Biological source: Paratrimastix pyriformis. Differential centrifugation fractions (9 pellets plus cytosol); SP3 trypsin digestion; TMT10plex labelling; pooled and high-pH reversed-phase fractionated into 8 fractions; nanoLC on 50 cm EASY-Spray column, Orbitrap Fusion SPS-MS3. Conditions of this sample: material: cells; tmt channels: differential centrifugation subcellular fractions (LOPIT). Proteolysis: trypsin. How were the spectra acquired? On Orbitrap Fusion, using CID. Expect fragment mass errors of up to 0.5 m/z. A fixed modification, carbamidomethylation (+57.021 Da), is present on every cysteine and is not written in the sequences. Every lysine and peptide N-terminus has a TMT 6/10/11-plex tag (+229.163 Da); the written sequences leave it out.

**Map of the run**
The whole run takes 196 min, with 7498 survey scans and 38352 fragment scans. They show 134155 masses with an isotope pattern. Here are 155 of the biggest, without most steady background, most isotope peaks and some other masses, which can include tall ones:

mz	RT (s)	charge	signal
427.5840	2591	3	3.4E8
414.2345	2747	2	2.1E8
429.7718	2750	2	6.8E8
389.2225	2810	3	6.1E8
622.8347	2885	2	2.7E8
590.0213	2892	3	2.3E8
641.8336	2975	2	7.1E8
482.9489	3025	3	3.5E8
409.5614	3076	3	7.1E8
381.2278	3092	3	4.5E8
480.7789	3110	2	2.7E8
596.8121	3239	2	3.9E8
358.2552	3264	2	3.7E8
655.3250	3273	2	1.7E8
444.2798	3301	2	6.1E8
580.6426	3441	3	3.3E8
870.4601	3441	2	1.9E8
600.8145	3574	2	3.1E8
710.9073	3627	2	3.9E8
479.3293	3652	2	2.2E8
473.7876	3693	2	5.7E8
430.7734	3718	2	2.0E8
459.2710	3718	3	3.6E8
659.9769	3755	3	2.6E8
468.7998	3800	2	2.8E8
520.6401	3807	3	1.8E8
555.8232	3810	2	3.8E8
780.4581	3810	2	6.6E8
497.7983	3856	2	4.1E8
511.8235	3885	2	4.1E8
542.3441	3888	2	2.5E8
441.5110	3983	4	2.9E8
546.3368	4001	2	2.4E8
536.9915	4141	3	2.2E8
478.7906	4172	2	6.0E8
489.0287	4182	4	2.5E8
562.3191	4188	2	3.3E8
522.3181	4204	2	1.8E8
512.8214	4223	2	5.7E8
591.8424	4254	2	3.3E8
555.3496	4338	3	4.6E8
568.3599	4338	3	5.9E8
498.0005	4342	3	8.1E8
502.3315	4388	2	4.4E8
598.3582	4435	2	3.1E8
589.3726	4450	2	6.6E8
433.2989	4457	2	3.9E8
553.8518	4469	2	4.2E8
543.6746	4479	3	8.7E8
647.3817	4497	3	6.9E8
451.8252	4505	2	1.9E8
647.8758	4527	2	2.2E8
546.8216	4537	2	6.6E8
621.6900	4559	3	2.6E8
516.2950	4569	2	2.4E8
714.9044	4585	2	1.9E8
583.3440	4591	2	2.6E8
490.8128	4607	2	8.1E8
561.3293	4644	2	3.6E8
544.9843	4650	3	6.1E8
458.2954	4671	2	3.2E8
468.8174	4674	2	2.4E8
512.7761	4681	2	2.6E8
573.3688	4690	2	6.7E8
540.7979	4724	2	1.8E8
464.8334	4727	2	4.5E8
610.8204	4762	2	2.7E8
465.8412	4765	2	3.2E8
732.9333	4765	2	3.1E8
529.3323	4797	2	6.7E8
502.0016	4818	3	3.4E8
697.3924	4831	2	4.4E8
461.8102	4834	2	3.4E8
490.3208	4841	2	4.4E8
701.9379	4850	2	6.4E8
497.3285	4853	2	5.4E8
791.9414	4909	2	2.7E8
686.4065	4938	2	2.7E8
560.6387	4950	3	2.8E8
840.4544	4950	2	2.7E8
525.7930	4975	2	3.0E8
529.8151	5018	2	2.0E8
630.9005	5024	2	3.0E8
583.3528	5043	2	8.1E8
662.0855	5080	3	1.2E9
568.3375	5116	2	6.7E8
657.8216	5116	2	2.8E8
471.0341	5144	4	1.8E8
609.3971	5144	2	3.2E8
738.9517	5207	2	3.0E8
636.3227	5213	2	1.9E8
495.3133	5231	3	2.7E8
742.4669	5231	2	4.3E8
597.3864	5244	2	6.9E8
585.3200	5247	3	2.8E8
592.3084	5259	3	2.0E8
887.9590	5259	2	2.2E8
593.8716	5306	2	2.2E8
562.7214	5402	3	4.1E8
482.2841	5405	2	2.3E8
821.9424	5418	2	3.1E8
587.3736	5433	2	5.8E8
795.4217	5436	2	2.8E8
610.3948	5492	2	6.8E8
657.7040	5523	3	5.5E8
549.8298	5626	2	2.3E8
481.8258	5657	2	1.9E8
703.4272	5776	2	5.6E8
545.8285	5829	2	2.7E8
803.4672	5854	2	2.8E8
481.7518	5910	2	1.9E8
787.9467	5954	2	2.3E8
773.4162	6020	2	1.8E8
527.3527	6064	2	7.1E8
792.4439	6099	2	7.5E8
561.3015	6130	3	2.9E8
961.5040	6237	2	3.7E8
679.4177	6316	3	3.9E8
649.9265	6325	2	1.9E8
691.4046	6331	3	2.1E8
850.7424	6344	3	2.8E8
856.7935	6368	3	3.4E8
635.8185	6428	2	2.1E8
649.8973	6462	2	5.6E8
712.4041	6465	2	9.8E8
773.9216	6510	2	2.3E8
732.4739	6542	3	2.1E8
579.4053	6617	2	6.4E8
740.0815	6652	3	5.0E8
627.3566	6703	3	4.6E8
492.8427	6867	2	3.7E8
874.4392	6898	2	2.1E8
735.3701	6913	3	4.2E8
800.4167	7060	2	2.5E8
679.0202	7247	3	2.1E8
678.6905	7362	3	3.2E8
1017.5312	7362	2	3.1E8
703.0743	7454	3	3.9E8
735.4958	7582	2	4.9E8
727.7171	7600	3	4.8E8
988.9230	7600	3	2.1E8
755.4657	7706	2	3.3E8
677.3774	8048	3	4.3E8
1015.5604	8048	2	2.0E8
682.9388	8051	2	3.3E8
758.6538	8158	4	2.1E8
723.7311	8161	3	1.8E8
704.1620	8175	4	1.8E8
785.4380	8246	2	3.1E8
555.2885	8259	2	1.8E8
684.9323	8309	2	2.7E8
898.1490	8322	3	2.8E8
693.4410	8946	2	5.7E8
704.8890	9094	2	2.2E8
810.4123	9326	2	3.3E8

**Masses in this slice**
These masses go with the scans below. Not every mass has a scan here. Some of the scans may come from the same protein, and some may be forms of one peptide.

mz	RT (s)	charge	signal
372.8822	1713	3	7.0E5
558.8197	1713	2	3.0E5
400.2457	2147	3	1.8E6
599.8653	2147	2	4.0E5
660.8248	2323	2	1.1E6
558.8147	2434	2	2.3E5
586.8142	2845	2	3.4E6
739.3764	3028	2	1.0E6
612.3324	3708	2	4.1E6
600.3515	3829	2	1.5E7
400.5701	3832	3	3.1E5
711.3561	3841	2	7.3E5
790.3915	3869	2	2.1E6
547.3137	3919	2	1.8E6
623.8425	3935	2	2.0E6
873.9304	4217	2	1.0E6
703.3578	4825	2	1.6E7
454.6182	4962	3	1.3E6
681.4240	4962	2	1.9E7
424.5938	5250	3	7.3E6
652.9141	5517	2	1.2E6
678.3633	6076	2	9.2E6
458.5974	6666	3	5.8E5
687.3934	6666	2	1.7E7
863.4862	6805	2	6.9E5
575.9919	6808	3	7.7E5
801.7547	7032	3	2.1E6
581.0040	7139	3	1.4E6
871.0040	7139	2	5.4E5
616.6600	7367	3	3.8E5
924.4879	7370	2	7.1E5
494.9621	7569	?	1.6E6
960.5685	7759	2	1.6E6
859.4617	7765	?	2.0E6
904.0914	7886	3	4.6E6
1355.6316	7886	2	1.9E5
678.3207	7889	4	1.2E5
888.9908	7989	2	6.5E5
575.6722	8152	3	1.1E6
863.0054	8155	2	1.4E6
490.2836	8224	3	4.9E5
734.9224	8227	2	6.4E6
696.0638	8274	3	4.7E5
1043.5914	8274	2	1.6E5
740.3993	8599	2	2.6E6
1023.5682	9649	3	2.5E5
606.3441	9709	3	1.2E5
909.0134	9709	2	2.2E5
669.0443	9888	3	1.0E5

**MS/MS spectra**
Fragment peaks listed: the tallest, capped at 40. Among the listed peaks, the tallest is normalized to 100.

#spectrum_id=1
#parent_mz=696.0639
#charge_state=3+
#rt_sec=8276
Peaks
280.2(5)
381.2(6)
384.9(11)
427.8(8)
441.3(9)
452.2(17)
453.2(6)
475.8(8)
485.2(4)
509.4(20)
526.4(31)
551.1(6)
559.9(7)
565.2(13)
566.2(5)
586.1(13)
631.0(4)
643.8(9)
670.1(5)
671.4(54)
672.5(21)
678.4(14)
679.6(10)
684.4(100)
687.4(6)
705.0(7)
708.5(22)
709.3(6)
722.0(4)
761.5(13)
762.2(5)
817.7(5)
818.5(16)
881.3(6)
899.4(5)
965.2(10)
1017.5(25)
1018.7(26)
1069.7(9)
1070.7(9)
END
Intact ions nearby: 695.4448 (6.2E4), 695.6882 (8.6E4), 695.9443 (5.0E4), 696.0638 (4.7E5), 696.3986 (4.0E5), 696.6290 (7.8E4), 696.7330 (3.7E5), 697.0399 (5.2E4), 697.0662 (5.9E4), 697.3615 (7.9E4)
Fragment ions:
y3 452.2
y4 565.2
y5 678.4
y8 1017.5
y8^2+ 509.4
y9^2+ 559.9
y12^2+ 708.5
b5 671.4
b6^2+ 384.9
b7^2+ 441.3
b8^2+ 485.2
b9 1069.7
b12^2+ 705.0
b13^2+ 761.5
b8-H2O^2+ 475.8
b9-H2O^2+ 526.4
y3 13C 453.2
y4 13C 566.2
b5 13C 672.5
Plausible peptides:
1) VADGVPLSTPEILLYNR 90%

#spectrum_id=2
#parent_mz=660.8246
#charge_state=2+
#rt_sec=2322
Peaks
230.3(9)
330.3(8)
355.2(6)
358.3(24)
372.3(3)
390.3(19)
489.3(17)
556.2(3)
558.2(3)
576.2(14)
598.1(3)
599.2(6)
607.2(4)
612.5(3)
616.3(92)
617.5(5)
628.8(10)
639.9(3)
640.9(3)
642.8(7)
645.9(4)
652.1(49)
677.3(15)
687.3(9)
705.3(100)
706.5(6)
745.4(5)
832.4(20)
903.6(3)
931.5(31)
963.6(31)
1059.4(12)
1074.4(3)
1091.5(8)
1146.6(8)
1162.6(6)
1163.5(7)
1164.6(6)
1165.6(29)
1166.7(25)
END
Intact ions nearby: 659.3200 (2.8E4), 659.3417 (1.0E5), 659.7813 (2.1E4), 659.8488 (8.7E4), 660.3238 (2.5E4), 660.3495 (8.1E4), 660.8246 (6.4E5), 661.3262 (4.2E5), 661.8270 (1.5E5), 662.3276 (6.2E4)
Fragment ions:
y3 390.3
y5 616.3
y6 745.4
y7 832.4
y8 963.6
b1 358.3
b2 489.3
b3 576.2
b4 705.3
b6 931.5
b7 1059.4
b8 1146.6
y3-H2O 372.3
b3-H2O 558.2
b4-H2O 687.3
a1 330.3
parent-H2O^2+ 652.1
y5 13C 617.5
Plausible peptides:
1) QMSEPEQSR 99%

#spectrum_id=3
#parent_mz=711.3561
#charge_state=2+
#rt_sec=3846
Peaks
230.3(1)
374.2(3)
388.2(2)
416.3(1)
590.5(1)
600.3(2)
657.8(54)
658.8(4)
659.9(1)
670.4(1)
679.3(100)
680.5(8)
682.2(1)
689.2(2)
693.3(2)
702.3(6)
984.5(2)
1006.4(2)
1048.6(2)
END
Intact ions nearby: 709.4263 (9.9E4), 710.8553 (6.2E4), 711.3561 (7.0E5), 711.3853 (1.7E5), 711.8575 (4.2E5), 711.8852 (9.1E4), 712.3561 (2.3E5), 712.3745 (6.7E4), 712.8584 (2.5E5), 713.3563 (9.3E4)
Fragment ions:
y4 374.2
y10 1006.4
b1 416.3
a1 388.2
parent-H2O^2+ 702.3
Plausible peptides:
1) WSAM(+15.99)TPEGAAR 90%

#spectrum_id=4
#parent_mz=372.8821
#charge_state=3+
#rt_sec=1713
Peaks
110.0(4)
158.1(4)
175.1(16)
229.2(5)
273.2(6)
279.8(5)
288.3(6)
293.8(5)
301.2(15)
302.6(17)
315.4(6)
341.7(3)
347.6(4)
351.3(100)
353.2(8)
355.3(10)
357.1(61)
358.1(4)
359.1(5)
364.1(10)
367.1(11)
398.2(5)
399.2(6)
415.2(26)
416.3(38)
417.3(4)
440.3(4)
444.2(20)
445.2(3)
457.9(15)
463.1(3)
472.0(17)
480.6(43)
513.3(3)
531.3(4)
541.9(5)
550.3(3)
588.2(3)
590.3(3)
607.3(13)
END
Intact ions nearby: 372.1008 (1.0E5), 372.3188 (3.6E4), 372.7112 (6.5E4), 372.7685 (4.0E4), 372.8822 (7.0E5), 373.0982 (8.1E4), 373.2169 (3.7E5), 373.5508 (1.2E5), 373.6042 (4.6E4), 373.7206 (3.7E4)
Fragment ions:
y1 175.1
y2 288.3
y3 416.3
y4 531.3
b1 301.2
b4^2+ 351.3
b5^2+ 415.2
b6^2+ 472.0
y1-NH3 158.1
y3-H2O 398.2
y3-NH3 399.2
b2-NH3 440.3
parent-H2O^3+ 367.1
y3 13C 417.3
Plausible peptides:
1) AREDQIR 95%

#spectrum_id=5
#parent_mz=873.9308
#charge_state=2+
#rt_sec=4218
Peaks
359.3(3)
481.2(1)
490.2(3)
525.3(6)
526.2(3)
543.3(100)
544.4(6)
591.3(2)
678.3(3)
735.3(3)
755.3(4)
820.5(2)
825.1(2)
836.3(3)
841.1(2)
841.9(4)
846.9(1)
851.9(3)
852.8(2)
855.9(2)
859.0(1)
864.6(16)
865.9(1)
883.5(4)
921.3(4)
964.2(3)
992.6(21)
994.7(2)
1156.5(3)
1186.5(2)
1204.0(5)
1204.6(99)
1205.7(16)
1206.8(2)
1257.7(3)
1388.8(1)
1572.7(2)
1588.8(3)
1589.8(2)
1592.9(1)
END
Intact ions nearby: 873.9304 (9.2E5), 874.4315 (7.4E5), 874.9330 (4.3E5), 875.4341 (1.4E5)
Fragment ions:
y5 543.3
y7 755.3
y9 883.5
y12 1156.5
y13 1257.7
b1 359.3
b2 490.2
b3 591.3
b4 678.3
b5 735.3
b7 921.3
b8 992.6
b10 1204.6
b14 1572.7
y5-H2O 525.3
b10-H2O 1186.5
a6 836.3
y5 13C 544.4
b10 13C 1205.7
Plausible peptides:
1) EMTSGEGAPDPTAVR 99%

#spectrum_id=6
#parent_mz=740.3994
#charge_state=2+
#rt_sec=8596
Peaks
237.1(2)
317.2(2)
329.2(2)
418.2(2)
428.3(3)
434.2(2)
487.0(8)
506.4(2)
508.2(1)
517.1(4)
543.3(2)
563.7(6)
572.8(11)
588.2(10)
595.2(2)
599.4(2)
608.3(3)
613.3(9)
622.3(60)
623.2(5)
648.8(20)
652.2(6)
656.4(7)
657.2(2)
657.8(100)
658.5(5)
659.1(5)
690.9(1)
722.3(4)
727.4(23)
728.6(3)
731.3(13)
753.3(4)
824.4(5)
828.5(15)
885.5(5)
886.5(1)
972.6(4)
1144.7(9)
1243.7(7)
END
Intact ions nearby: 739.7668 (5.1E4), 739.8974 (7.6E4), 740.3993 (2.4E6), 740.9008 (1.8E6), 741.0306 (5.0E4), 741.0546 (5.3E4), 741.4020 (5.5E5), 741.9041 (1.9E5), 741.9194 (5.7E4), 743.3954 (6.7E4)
Fragment ions:
y2 237.1
y5 508.2
y7 652.2
y8 753.3
y9 824.4
b1 329.2
b2 428.3
b3 543.3
b4 656.4
b5 727.4
b6 828.5
b7 885.5
b8 972.6
b10 1144.7
b11 1243.7
parent-H2O^2+ 731.3
b4 13C 657.2
b7 13C 886.5
Plausible peptides:
1) VVDLATGSGDVAF 99%

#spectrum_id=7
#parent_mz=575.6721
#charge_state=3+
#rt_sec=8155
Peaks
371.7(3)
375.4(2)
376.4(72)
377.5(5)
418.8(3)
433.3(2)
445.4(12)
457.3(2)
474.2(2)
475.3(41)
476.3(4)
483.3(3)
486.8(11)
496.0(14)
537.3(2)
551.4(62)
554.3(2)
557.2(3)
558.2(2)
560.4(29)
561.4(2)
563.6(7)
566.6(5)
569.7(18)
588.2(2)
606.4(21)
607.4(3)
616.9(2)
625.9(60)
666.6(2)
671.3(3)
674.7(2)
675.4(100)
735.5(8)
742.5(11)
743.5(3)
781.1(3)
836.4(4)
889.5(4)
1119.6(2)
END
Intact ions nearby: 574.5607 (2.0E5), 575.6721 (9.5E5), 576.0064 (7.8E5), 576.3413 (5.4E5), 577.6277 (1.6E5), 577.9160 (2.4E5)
Fragment ions:
y1 376.4
y2 475.3
y3 606.4
y4 735.5
y5 836.4
y5^2+ 418.8
b6 742.5
b6^2+ 371.7
b7 889.5
b7^2+ 445.4
b8^2+ 496.0
b9 1119.6
b9^2+ 560.4
b10^2+ 625.9
b11^2+ 675.4
b8-H2O^2+ 486.8
b9-H2O^2+ 551.4
b10-H2O^2+ 616.9
b11-H2O^2+ 666.6
parent-H2O^3+ 569.7
y1 13C 377.5
y2 13C 476.3
y3 13C 607.4
b6 13C 743.5
Plausible peptides:
1) IASVAAFTEMVK 99%

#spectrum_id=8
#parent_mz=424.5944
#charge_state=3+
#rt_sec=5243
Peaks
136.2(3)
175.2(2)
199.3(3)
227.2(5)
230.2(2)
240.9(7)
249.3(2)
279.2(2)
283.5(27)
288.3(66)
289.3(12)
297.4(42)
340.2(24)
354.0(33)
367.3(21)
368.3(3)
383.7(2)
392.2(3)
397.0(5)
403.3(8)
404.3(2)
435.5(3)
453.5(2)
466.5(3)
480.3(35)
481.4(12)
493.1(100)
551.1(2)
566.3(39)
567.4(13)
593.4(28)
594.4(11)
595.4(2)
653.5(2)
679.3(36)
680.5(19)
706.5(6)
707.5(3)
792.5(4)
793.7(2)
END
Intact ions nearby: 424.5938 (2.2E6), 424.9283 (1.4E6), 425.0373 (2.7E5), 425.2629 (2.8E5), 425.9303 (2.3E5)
Fragment ions:
y1 175.2
y2 288.3
y3 403.3
y4 566.3
y4^2+ 283.5
y5 679.3
y5^2+ 340.2
y6 792.5
y6^2+ 397.0
y7^2+ 453.5
b1 367.3
b2 480.3
b2^2+ 240.9
b3 593.4
b3^2+ 297.4
b4 706.5
b4^2+ 354.0
b5^2+ 435.5
b6^2+ 493.1
imm. Y 136.2
b1 13C 368.3
y3 13C 404.3
b2 13C 481.4
y4 13C 567.4
b3 13C 594.4
y5 13C 680.5
b4 13C 707.5
Plausible peptides:
1) HILIYDLR 99%

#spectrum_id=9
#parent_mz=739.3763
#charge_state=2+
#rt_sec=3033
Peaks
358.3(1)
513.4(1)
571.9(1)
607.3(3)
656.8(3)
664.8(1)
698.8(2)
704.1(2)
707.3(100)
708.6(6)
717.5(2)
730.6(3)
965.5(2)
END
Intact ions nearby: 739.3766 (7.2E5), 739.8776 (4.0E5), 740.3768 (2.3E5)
Fragment ions:
b1 358.3
b6 965.5
b4-NH3 717.5
parent-H2O^2+ 730.6
Plausible peptides:
1) QM(+15.99)QTACPALGR 60%

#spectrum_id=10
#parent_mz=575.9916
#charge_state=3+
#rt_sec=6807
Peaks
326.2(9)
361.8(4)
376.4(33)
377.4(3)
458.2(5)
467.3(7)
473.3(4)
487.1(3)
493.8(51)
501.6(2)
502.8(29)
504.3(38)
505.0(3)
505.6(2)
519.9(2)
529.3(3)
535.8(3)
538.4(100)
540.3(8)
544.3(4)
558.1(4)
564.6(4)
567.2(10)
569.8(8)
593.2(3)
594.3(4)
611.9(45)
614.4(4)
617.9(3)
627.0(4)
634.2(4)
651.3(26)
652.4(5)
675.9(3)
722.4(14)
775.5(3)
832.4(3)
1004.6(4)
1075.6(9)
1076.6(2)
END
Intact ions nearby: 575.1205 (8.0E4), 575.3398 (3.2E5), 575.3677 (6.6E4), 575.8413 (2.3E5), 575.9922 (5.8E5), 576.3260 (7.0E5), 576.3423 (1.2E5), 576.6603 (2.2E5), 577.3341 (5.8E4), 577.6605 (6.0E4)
Fragment ions:
y1 376.4
y2 504.3
y3 651.3
y3^2+ 326.2
y4 722.4
y4^2+ 361.8
b4 614.4
b6 832.4
b7^2+ 467.3
b8 1004.6
b8^2+ 502.8
b9 1075.6
b9^2+ 538.4
b10^2+ 611.9
b11^2+ 675.9
y5-H2O 775.5
b8-H2O^2+ 493.8
b9-H2O^2+ 529.3
y1 13C 377.4
y3 13C 652.4
b9 13C 1076.6
Plausible peptides:
1) AEIASMTAAFQK 99%

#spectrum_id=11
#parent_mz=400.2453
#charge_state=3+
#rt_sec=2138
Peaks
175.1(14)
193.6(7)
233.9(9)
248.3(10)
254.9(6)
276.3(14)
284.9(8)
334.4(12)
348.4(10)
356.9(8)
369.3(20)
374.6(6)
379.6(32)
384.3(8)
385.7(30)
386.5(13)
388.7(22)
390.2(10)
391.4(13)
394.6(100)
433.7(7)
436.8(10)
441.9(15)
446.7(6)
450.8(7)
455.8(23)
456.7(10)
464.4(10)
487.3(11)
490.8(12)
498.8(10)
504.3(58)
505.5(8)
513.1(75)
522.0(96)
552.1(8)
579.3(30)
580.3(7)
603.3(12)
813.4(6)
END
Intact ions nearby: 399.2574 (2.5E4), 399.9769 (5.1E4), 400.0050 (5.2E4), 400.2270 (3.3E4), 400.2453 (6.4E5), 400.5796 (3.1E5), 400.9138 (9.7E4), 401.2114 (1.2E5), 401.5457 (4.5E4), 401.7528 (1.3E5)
Fragment ions:
y1 175.1
y3 390.2
y4 504.3
y5 603.3
y7 813.4
b1^2+ 193.6
b4^2+ 348.4
b6^2+ 455.8
b7^2+ 513.1
b6-H2O^2+ 446.7
parent-H2O^3+ 394.6
Plausible peptides:
1) RPLVNTNR 99%

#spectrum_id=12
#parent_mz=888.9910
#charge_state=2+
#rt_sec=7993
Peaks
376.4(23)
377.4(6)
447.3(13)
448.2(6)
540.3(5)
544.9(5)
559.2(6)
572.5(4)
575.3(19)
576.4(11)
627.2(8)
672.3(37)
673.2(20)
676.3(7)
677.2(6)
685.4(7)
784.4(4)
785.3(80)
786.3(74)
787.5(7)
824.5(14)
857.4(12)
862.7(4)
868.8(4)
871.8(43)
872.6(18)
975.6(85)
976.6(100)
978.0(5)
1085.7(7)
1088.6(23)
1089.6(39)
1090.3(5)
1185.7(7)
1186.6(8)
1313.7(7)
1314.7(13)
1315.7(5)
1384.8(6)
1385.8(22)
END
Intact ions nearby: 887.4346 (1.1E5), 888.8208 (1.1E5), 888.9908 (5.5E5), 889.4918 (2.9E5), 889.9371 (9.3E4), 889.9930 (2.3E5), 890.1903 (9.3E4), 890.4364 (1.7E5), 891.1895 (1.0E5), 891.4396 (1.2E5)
Fragment ions: no ion series assigned
Plausible peptides: no confident match

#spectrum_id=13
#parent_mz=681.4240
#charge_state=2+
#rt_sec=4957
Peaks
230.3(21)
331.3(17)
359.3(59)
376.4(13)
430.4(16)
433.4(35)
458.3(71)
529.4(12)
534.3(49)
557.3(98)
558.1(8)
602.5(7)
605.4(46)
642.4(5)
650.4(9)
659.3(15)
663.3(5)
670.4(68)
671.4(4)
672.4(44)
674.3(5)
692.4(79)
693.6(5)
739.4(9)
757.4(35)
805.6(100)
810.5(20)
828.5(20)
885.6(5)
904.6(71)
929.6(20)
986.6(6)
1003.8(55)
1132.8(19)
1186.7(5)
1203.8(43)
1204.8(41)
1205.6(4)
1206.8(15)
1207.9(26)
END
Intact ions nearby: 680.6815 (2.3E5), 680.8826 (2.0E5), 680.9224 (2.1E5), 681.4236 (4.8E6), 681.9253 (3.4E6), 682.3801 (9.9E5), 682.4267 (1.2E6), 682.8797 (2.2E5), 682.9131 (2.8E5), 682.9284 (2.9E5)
Fragment ions:
y1 376.4
y2 433.4
y3 534.3
y4 605.4
y5 692.4
y6 805.6
y7 904.6
y8 1003.8
b1 359.3
b2 458.3
b3 557.3
b4 670.4
b5 757.4
b6 828.5
b7 929.6
y5-H2O 674.3
b5-H2O 739.4
b6-H2O 810.5
a1 331.3
a2 430.4
a3 529.4
a4 642.4
parent-H2O^2+ 672.4
b3 13C 558.1
b4 13C 671.4
Plausible peptides:
1) EVVLSATGK 99%

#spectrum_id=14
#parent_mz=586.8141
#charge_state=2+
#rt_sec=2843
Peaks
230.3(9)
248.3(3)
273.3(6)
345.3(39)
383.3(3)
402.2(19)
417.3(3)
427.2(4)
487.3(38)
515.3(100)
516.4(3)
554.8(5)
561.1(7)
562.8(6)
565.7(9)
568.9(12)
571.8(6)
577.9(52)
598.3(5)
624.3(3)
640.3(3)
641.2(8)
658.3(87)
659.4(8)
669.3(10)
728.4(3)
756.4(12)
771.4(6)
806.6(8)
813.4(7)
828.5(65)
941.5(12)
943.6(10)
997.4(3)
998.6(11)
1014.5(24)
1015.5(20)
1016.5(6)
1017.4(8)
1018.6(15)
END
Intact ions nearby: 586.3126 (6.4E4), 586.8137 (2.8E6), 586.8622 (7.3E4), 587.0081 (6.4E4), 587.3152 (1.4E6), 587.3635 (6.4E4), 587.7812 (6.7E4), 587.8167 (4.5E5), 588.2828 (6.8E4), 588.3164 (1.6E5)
Fragment ions:
y4 417.3
y6 561.1
y7 658.3
y8 771.4
y9 828.5
b1 345.3
b2 402.2
b3 515.3
b5 669.3
b6 756.4
b7 813.4
b8 941.5
b9 998.6
y7-H2O 640.3
a3 487.3
a6 728.4
parent-H2O^2+ 577.9
b3 13C 516.4
y7 13C 659.4
Plausible peptides:
1) DGLPGSGQGR 99%

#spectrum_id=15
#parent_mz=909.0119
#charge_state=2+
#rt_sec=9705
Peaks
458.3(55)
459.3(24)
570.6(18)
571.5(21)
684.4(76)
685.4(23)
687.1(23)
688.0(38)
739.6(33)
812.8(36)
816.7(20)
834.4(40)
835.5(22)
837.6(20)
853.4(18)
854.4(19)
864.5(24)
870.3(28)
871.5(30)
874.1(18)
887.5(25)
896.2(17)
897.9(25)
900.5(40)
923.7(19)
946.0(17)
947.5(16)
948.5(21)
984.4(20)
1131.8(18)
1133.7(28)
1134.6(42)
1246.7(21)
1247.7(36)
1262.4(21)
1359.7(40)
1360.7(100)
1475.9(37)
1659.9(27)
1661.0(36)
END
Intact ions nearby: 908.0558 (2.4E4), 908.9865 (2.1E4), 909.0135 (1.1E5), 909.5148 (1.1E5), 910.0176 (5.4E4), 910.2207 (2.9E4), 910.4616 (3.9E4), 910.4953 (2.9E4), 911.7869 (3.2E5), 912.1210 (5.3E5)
Fragment ions:
y4 571.5
y5 684.4
y12 1359.7
b2 458.3
b6 834.4
b7 947.5
b9 1133.7
b10 1246.7
y7-NH3 853.4
parent-H2O^2+ 900.5
y5 13C 685.4
b6 13C 835.5
Plausible peptides:
1) LDGTAFIGELPIWR 90%

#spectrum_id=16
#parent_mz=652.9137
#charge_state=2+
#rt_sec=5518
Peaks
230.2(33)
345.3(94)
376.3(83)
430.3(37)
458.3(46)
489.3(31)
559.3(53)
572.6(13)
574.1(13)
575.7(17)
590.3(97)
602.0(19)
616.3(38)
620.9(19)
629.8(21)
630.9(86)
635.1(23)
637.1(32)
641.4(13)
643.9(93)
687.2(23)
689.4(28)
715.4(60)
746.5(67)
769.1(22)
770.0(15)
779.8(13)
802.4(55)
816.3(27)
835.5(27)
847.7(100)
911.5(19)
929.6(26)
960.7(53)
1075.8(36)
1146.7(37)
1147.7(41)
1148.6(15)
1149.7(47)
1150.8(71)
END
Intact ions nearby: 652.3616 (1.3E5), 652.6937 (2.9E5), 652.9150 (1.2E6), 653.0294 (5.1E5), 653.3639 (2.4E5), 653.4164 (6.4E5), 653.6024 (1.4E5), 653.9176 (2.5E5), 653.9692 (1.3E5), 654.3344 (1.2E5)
Fragment ions:
y1 376.3
y2 489.3
y3 590.3
y4 689.4
y5 746.5
y6 847.7
y7 960.7
b1 345.3
b2 458.3
b3 559.3
b4 616.3
b5 715.4
b6 816.3
b7 929.6
b7-H2O 911.5
a2 430.3
parent-H2O^2+ 643.9
Plausible peptides:
1) DITGVTIK 99%

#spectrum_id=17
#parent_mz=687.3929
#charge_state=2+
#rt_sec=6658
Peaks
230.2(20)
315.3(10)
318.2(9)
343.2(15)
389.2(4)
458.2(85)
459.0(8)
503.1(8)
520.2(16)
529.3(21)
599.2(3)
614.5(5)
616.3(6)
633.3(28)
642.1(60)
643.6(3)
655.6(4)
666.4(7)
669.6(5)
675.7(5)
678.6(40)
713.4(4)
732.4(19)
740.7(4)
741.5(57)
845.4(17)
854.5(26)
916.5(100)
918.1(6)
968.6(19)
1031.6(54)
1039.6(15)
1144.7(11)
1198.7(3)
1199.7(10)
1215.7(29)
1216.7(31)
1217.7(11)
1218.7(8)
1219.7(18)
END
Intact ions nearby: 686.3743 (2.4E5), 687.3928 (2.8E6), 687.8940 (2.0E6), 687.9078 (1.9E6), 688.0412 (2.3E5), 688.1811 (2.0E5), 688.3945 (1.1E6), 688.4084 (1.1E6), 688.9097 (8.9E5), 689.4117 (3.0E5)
Fragment ions:
y4 520.2
y5 633.3
y6 732.4
y7 845.4
y8 916.5
y9 1031.6
b1 343.2
b2 458.2
b3 529.3
b4 642.1
b5 741.5
b6 854.5
b7 968.6
b8 1039.6
b9 1199.7
y2-NH3 318.2
y3-NH3 389.2
y4-NH3 503.1
y5-NH3 616.3
a1 315.3
a4 614.5
a5 713.4
parent-H2O^2+ 678.6
b2 13C 459.0
Plausible peptides:
1) IDALVLNACR 99%

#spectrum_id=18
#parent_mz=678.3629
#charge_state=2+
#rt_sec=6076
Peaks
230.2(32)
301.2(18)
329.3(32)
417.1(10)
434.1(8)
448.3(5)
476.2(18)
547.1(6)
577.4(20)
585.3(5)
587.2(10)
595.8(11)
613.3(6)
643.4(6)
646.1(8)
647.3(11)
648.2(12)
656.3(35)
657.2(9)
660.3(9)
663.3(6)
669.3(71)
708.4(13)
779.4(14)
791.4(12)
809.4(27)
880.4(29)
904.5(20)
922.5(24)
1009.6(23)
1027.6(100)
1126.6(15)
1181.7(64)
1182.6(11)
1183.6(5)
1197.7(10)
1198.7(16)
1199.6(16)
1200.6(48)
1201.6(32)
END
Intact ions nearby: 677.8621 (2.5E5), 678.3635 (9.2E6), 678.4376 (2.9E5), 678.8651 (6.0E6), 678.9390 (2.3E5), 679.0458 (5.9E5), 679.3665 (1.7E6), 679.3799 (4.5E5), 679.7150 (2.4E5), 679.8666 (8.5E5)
Fragment ions:
y4 434.1
y6 648.2
y7 779.4
y8 880.4
y9 1027.6
b1 329.3
b2 476.2
b3 577.4
b4 708.4
b5 809.4
b6 922.5
b7 1009.6
b9 1181.7
y4-NH3 417.1
b5-H2O 791.4
b6-H2O 904.5
a1 301.2
a2 448.3
parent-H2O^2+ 669.3
b9 13C 1182.6
Plausible peptides:
1) VFTMTISGDR 99%

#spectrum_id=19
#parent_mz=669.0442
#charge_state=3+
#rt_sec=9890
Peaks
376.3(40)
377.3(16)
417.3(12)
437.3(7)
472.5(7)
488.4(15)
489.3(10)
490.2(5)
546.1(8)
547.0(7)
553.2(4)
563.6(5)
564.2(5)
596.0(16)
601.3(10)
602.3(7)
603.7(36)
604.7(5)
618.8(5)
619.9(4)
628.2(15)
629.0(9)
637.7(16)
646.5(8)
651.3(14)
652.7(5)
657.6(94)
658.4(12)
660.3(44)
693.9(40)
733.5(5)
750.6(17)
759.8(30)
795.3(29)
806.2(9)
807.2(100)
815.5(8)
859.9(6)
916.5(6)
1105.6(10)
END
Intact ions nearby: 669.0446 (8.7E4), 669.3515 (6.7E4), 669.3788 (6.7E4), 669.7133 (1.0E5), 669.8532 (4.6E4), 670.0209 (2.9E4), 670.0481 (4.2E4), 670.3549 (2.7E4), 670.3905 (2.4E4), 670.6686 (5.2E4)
Fragment ions:
y3 417.3
y4 488.4
y5 601.3
y7 815.5
y12^2+ 660.3
b9^2+ 546.1
b11^2+ 646.5
b14^2+ 795.3
b12-H2O^2+ 693.9
b13-H2O^2+ 750.6
b13^2+ or y14^2+ 759.8
Plausible peptides:
1) LSGAEEGAFVTLIAELR 90%

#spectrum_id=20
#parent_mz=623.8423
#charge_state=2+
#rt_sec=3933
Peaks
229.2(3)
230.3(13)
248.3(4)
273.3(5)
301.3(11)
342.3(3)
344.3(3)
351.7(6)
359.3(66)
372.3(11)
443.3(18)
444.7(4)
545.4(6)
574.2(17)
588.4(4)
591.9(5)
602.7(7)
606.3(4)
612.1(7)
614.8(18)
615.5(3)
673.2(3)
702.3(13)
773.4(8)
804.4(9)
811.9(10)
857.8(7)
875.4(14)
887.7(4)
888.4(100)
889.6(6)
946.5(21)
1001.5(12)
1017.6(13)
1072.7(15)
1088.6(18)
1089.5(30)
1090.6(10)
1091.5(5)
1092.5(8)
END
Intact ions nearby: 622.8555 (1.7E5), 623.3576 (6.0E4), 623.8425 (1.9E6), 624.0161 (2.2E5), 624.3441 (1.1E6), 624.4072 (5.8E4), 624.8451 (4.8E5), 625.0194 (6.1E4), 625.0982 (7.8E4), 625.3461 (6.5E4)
Fragment ions:
y3 359.3
y5 545.4
y7 804.4
y8 875.4
y9 946.5
b1 301.3
b2 372.3
b3 443.3
b4 574.2
b5 702.3
b6 773.4
b7 888.4
b8 1001.5
b9 1072.7
y2-NH3 229.2
y3-NH3 342.3
a2 344.3
parent-H2O^2+ 614.8
b7 13C 889.6
Plausible peptides:
1) AAAMQADLAR 99%

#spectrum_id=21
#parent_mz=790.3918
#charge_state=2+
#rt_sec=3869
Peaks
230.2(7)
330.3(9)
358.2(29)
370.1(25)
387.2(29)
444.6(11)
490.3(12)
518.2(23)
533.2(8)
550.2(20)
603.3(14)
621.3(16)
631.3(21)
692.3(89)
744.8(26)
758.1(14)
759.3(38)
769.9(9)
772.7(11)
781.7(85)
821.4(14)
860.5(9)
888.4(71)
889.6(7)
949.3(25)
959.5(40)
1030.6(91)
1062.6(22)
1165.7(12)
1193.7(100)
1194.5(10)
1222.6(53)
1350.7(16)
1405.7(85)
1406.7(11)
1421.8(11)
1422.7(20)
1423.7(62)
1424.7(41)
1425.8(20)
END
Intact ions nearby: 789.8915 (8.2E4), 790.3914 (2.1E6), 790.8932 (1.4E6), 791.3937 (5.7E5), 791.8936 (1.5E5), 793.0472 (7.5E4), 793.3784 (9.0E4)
Fragment ions:
y3 387.2
y4 550.2
y5 621.3
y6 692.3
y7 821.4
y8 949.3
y9 1062.6
y10 1222.6
b1 358.2
b2 518.2
b3 631.3
b4 759.3
b5 888.4
b6 959.5
b7 1030.6
b8 1193.7
b10 1405.7
y3-NH3 370.1
y4-NH3 533.2
a1 330.3
a2 490.3
a5 860.5
a8 1165.7
a3 or y5-H2O 603.3
parent-H2O^2+ 781.7
b5 13C 889.6
b8 13C 1194.5
b10 13C 1406.7
Plausible peptides:
1) QCLQEAAYPDR 99%

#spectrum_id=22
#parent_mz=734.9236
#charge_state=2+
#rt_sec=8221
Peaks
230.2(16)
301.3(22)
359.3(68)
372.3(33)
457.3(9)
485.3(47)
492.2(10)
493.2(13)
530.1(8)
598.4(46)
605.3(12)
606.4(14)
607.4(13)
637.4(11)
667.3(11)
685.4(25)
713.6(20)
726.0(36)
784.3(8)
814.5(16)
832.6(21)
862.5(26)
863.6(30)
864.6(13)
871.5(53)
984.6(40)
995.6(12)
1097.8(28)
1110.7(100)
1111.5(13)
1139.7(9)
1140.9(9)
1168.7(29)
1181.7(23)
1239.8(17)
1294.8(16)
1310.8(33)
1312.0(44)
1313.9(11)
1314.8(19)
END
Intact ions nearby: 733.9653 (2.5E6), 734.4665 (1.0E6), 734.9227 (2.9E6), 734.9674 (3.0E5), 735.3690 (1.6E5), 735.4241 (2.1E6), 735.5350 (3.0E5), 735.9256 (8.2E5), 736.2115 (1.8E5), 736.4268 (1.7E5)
Fragment ions:
y3 359.3
y5 637.4
y6 784.3
y7 871.5
y8 984.6
y9 1097.8
y10 1168.7
b1 301.3
b2 372.3
b3 485.3
b4 598.4
b5 685.4
b6 832.6
b7 995.6
b8 1110.7
b9 1181.7
b10 1294.8
b6-H2O 814.5
y4-NH3 or a3 457.3
parent-H2O^2+ 726.0
b8 13C 1111.5
Plausible peptides:
1) AALISFYDALR 99%

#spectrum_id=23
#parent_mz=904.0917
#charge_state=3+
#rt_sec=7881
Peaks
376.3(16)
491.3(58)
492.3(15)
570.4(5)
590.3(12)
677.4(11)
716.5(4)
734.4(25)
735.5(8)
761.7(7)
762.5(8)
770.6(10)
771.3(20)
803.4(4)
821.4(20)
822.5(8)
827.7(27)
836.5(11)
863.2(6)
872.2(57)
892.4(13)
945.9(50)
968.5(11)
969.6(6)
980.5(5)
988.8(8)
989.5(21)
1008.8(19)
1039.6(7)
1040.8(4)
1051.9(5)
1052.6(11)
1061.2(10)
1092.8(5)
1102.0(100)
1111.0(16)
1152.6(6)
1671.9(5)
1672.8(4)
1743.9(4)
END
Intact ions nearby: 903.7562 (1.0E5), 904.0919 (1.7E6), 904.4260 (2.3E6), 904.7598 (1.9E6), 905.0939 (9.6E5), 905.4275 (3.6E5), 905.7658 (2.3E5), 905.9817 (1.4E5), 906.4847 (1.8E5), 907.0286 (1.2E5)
Fragment ions:
y1 376.3
y2 491.3
y3 590.3
y4 677.4
y5 734.4
y6 821.4
y7 968.5
y8 1039.6
b4 570.4
b13^2+ 836.5
b14^2+ 872.2
b15^2+ 945.9
b16^2+ 988.8
b18^2+ 1061.2
b19^2+ 1111.0
y5-H2O 716.5
y6-H2O 803.4
b12-H2O^2+ 761.7
b13-H2O^2+ 827.7
b18-H2O^2+ 1051.9
b17-H2O^2+ or b17-NH3^2+ 1008.8
y2 13C 492.3
y5 13C 735.5
y6 13C 822.5
y7 13C 969.6
y8 13C 1040.8
Plausible peptides:
1) AGVLDCCFGDDTMAFSGSVDK 99%

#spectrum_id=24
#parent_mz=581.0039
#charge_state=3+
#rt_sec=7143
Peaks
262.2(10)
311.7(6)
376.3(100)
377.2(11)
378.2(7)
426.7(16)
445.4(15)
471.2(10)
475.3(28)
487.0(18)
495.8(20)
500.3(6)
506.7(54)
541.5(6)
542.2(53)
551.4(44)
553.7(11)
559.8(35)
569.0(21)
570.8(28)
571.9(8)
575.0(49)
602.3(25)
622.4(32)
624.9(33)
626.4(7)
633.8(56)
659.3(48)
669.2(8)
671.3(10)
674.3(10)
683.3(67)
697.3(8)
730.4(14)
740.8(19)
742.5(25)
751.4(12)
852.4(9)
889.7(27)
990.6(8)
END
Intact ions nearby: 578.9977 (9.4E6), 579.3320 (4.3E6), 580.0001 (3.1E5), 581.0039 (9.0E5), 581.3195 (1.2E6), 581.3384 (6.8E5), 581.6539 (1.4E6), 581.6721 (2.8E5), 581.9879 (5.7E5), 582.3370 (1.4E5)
Compared with scan 7, this peptide measures about 16.00 Da heavier. The peaks in common include that scan's b6, b7^2+, b8^2+, y1 and y2. Moved by the same mass, divided by the ion's charge: that scan's b10^2+ to 633.8, b11^2+ to 683.3, y3 to 622.4, y4 to 751.4, y5 to 852.4.
Fragment ions:
y1 376.3
y2 475.3
y3 622.4
y3^2+ 311.7
y4 751.4
y5 852.4
y5^2+ 426.7
y6^2+ 500.3
b6 742.5
b7^2+ 445.4
b8 990.6
b8^2+ 495.8
b10^2+ 633.8
b11^2+ 683.3
b8-H2O^2+ 487.0
b9-H2O^2+ 551.4
b10-H2O^2+ 624.9
parent-H2O^3+ 575.0
y1 13C 377.2
Plausible peptides:
1) IASVAAFTEM(+15.99)VK 99%

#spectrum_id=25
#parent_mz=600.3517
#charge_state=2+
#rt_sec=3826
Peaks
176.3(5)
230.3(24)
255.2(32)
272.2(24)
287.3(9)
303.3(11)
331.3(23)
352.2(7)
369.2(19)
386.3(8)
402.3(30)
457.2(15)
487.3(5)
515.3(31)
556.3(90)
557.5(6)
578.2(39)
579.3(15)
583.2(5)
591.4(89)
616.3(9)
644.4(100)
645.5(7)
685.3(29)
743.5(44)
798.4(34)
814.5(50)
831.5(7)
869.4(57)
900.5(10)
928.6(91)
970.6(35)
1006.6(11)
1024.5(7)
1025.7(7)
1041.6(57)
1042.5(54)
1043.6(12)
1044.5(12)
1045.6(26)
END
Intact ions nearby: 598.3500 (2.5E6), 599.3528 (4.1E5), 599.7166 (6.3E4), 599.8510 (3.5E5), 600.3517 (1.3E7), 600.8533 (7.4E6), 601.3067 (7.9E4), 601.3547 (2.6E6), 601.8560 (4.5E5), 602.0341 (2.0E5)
Fragment ions:
y2 272.2
y3 386.3
y4 457.2
y5 556.3
y6 685.3
y7 798.4
y8 869.4
b1 331.3
b2 402.3
b3 515.3
b4 644.4
b5 743.5
b6 814.5
b7 928.6
b8 1025.7
y3-NH3 369.2
a1 303.3
a3 487.3
a4 616.3
a7 900.5
parent-H2O^2+ 591.4
y5 13C 557.5
b4 13C 645.5
Plausible peptides:
1) TALEVANPR 99%

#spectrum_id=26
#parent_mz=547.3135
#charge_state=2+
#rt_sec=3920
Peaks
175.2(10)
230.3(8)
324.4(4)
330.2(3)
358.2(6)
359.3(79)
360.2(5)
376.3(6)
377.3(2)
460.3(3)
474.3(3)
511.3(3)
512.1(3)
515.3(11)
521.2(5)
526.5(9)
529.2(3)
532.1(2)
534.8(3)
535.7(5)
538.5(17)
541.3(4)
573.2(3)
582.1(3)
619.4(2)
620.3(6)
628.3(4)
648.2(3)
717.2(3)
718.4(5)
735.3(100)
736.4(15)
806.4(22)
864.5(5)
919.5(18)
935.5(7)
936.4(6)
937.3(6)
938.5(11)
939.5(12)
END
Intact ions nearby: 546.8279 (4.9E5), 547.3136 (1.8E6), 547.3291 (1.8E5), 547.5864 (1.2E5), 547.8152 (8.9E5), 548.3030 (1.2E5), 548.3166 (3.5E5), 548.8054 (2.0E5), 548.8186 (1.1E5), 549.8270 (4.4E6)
Fragment ions:
y1 175.2
y3 359.3
y4 474.3
y6 736.4
b1 358.2
b2 521.2
b3 620.3
b4 735.3
b5 806.4
b6 919.5
a1 330.2
parent-H2O^2+ 538.5
y3 13C 360.2
Plausible peptides:
1) QYVDAIR 99%

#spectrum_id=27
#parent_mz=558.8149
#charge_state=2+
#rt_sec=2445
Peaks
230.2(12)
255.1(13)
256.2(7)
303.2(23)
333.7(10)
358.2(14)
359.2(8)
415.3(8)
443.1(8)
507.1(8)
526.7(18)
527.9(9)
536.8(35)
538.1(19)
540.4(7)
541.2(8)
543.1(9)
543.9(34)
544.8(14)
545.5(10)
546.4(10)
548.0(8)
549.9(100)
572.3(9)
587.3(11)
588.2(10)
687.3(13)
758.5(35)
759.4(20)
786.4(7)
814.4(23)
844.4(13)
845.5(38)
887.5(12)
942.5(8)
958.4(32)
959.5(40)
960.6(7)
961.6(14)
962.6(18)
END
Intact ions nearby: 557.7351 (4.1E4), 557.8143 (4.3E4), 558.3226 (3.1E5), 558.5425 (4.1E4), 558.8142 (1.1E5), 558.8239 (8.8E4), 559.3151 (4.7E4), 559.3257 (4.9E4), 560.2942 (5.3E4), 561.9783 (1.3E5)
Fragment ions:
y6 687.3
y7 786.4
b6 814.4
b7 942.5
y2 or a1 303.2
parent-H2O^2+ 549.9
Plausible peptides:
1) TVSAPEQR 80%

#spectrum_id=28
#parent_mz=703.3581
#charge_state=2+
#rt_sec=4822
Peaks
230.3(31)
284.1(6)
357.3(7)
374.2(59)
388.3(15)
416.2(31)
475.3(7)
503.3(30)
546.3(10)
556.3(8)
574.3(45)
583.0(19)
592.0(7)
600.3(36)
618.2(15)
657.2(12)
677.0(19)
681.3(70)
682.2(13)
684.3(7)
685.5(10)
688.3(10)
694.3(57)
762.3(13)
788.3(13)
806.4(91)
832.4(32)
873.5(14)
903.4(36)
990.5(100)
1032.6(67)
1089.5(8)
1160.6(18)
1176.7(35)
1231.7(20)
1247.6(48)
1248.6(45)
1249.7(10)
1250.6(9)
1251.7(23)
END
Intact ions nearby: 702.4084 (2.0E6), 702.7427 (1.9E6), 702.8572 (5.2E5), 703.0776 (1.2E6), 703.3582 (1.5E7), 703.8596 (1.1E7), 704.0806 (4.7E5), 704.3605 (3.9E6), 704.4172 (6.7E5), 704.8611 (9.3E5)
Relative to scan 3, the neutral mass is about 16.00 Da lighter. The peaks in common include that scan's b1 and y4. Moved by the same mass: that scan's y10 to 990.5.
Fragment ions:
y4 374.2
y6 600.3
y8 832.4
y9 903.4
y10 990.5
b1 416.2
b3 574.3
b5 806.4
b7 1032.6
b8 1089.5
b9 1160.6
b10 1231.7
y4-NH3 357.3
y7-NH3 684.3
b3-H2O 556.3
b4-NH3 688.3
b5-H2O 788.3
a1 388.3
a2 475.3
a3 546.3
b2 or y5 503.3
parent-H2O^2+ 694.3
Plausible peptides:
1) WSAMTPEGAAR 99%

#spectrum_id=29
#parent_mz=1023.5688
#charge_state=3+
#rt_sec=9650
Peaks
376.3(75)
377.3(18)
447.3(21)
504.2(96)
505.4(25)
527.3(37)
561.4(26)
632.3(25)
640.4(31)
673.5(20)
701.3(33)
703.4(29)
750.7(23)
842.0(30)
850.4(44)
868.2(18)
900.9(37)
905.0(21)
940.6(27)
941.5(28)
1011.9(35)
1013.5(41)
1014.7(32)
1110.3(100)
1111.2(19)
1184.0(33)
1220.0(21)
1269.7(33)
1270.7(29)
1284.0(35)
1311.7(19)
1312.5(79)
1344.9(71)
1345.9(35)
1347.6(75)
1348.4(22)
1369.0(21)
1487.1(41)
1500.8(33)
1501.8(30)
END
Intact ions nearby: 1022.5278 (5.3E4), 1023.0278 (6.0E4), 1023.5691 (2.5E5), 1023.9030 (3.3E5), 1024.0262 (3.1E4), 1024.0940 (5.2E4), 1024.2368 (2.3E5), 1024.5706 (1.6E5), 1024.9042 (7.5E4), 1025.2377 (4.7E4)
Fragment ions:
y1 376.3
y2 447.3
y3 504.2
y4 632.3
y5 703.4
y6 850.4
y7 1013.5
y9 1269.7
b3 527.3
b4 640.4
b12^2+ 701.3
b13 1500.8
b13^2+ 750.7
b16^2+ 900.9
b19^2+ 1110.3
b20^2+ 1184.0
b23^2+ 1311.7
b24^2+ 1347.6
b7-H2O 940.6
b15-H2O^2+ 842.0
y1 13C 377.3
y3 13C 505.4
y7 13C 1014.7
y9 13C 1270.7
b13 13C 1501.8
Plausible peptides:
1) VVVITGCSEGIGVSLVQQYFAQGAK 99%

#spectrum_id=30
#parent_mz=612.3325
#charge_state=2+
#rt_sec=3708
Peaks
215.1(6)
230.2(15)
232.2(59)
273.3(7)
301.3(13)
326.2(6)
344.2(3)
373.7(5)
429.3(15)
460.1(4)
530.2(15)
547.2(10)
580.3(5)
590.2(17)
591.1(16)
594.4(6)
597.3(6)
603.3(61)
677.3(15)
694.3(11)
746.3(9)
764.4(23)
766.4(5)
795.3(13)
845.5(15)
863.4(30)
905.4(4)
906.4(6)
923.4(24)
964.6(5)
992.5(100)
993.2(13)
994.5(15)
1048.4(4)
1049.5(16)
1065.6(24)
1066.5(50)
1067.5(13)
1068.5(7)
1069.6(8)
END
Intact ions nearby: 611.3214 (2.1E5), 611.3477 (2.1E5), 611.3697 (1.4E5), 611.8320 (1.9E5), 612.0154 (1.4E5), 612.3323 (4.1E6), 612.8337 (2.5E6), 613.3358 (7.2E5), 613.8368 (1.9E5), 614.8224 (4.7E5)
Fragment ions:
y2 232.2
y4 460.1
y5 547.2
y6 694.3
y7 795.3
y8 923.4
b1 301.3
b2 429.3
b3 530.2
b4 677.3
b5 764.4
b6 863.4
b7 992.5
b8 1049.5
y2-NH3 215.1
y3-NH3 344.2
y8-H2O 905.4
y8-NH3 906.4
b6-H2O 845.5
a1 273.3
a7 964.6
parent-H2O^2+ 603.3
Plausible peptides:
1) AQTFSVEGR 99%

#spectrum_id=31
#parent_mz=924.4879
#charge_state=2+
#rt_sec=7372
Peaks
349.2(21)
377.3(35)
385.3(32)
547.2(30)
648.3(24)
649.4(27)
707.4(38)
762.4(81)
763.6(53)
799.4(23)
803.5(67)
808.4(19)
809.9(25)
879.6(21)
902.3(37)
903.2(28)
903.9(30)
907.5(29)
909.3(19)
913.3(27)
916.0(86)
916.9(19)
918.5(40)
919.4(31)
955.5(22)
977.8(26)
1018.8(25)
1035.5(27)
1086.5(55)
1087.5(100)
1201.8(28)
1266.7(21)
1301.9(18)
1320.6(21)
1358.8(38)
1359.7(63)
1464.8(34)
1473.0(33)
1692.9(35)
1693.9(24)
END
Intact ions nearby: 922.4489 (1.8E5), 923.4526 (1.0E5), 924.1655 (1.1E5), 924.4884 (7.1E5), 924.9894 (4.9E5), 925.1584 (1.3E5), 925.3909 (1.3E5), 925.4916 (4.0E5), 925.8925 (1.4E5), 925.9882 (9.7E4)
Fragment ions:
y3 385.3
y7 918.5
y9 1086.5
y11 1301.9
y12 1358.8
b1 377.3
b3 547.2
b4 648.3
b5 762.4
a1 349.2
Plausible peptides:
1) FLGTNPAPFCEPLR 99%

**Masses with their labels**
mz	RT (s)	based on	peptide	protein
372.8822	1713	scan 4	AREDQIR	Cilia- and flagella-associated protein 45 (A0ABQ8UL05)
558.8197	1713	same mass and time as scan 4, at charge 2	AREDQIR	Cilia- and flagella-associated protein 45 (A0ABQ8UL05)
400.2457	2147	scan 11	RPLVNTNR	FHA domain-containing protein (A0ABQ8UMF7)
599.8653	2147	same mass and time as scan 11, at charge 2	RPLVNTNR	FHA domain-containing protein (A0ABQ8UMF7)
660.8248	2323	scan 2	QMSEPEQSR	Mitotic checkpoint protein BUB3.1 (A0ABQ8UUT2)
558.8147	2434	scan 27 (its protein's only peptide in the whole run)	TVSAPEQR (uncertain)	Uncharacterized protein (A0ABQ8UDB9), if the peptide is right (rests on one peptide)
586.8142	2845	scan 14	DGLPGSGQGR	Short chain dehydrogenase (A0ABQ8UIF2)
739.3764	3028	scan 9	QM(+15.99)QTACPALGR (uncertain)	2-methoxy-6-polyprenyl-1,4-benzoquinol methylase, mitochondrial (A0ABQ8U9K7), if the peptide is right
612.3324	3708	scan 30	AQTFSVEGR	Cilia- and flagella-associated protein 45 (A0ABQ8UL05)
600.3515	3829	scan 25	TALEVANPR	Short chain dehydrogenase (A0ABQ8UIF2)
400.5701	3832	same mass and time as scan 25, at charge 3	TALEVANPR	Short chain dehydrogenase (A0ABQ8UIF2)
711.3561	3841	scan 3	WSAM(+15.99)TPEGAAR	Short chain dehydrogenase (A0ABQ8UIF2)
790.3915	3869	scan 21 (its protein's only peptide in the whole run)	QCLQEAAYPDR	Uncharacterized protein (A0ABQ8UH25) (rests on one peptide)
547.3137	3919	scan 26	QYVDAIR	FHA domain-containing protein (A0ABQ8UMF7)
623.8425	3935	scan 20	AAAMQADLAR	Cilia- and flagella-associated protein 45 (A0ABQ8UL05)
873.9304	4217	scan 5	EMTSGEGAPDPTAVR	2-methoxy-6-polyprenyl-1,4-benzoquinol methylase, mitochondrial (A0ABQ8U9K7)
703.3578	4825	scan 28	WSAMTPEGAAR	Short chain dehydrogenase (A0ABQ8UIF2)
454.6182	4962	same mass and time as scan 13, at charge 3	EVVLSATGK	Short chain dehydrogenase (A0ABQ8UIF2)
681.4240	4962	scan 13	EVVLSATGK	Short chain dehydrogenase (A0ABQ8UIF2)
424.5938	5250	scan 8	HILIYDLR	Mitotic checkpoint protein BUB3.1 (A0ABQ8UUT2)
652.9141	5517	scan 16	DITGVTIK	Large subunit ribosomal protein L38e (A0ABQ8UC90)
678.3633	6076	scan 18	VFTMTISGDR	Mitotic checkpoint protein BUB3.1 (A0ABQ8UUT2)
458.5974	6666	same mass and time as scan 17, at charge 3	IDALVLNACR	Short chain dehydrogenase (A0ABQ8UIF2)
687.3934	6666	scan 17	IDALVLNACR	Short chain dehydrogenase (A0ABQ8UIF2)
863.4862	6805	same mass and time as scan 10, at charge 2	AEIASMTAAFQK	FHA domain-containing protein (A0ABQ8UMF7)
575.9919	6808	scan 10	AEIASMTAAFQK	FHA domain-containing protein (A0ABQ8UMF7)
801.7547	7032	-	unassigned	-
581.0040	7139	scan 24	IASVAAFTEM(+15.99)VK	Large subunit ribosomal protein L38e (A0ABQ8UC90)
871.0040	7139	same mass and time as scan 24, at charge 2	IASVAAFTEM(+15.99)VK	Large subunit ribosomal protein L38e (A0ABQ8UC90)
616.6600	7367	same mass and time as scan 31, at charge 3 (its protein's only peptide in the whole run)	FLGTNPAPFCEPLR	Histone chaperone ASF1B (A0ABQ8U7W6) (rests on one peptide)
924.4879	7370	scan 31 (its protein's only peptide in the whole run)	FLGTNPAPFCEPLR	Histone chaperone ASF1B (A0ABQ8U7W6) (rests on one peptide)
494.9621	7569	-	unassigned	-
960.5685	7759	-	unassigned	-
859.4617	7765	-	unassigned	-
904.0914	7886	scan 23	AGVLDCCFGDDTMAFSGSVDK	Mitotic checkpoint protein BUB3.1 (A0ABQ8UUT2)
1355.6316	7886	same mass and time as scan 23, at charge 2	AGVLDCCFGDDTMAFSGSVDK	Mitotic checkpoint protein BUB3.1 (A0ABQ8UUT2)
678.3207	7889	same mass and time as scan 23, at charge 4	AGVLDCCFGDDTMAFSGSVDK	Mitotic checkpoint protein BUB3.1 (A0ABQ8UUT2)
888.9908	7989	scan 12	unassigned	-
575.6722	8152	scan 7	IASVAAFTEMVK	Large subunit ribosomal protein L38e (A0ABQ8UC90)
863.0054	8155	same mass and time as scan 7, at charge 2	IASVAAFTEMVK	Large subunit ribosomal protein L38e (A0ABQ8UC90)
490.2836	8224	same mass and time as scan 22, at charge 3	AALISFYDALR	Short chain dehydrogenase (A0ABQ8UIF2)
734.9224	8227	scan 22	AALISFYDALR	Short chain dehydrogenase (A0ABQ8UIF2)
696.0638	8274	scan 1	VADGVPLSTPEILLYNR	Gamma-tubulin ring complex protein (A0ABQ8U1U4)
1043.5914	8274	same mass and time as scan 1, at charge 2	VADGVPLSTPEILLYNR	Gamma-tubulin ring complex protein (A0ABQ8U1U4)
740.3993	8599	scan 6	VVDLATGSGDVAF	2-methoxy-6-polyprenyl-1,4-benzoquinol methylase, mitochondrial (A0ABQ8U9K7)
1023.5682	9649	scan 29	VVVITGCSEGIGVSLVQQYFAQGAK	Short chain dehydrogenase (A0ABQ8UIF2)
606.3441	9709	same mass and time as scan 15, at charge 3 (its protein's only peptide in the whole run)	LDGTAFIGELPIWR	MATE efflux family protein (A0ABQ8U859) (rests on one peptide)
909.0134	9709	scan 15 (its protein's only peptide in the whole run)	LDGTAFIGELPIWR	MATE efflux family protein (A0ABQ8U859) (rests on one peptide)
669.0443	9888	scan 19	LSGAEEGAFVTLIAELR	Gamma-tubulin ring complex protein (A0ABQ8U1U4)

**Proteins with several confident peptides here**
- Scans 1 and 19: 2 peptides of Gamma-tubulin ring complex protein (PAPYR_12454, A0ABQ8U1U4). These scans cover residues 28-44 and 239-255 of its 419 residues.
- Scans 2, 8, 18 and 23: 4 peptides of Mitotic checkpoint protein BUB3.1 (PAPYR_1510, A0ABQ8UUT2). These scans cover residues 53-73, 136-145 and 154-170 of its 412 residues.
- Scans 3, 13, 14, 17, 22, 25, 28 and 29: 7 peptides of Short chain dehydrogenase (PAPYR_5046, A0ABQ8UIF2). These scans cover residues 37-61, 77-86, 114-123, 191-201, 225-233, 236-246 and 258-266 of its 302 residues.
- Scans 4, 20 and 30: 3 peptides of Cilia- and flagella-associated protein 45 (PAPYR_4908, A0ABQ8UL05). These scans cover residues 105-113 and 338-354 of its 468 residues.
- Scans 5 and 6: 2 peptides of 2-methoxy-6-polyprenyl-1,4-benzoquinol methylase, mitochondrial (PAPYR_10010, A0ABQ8U9K7). These scans cover residues 63-77 and 119-131 of its 305 residues. Scan 9 may belong here too.
- Scans 7, 16 and 24: 2 peptides of Large subunit ribosomal protein L38e (PAPYR_7711, A0ABQ8UC90). These scans cover residues 5-16 and 19-26 of its 69 residues.
- Scans 10, 11 and 26: 3 peptides of FHA domain-containing protein (PAPYR_3376, A0ABQ8UMF7). These scans cover residues 233-244, 449-456 and 573-579 of its 1572 residues.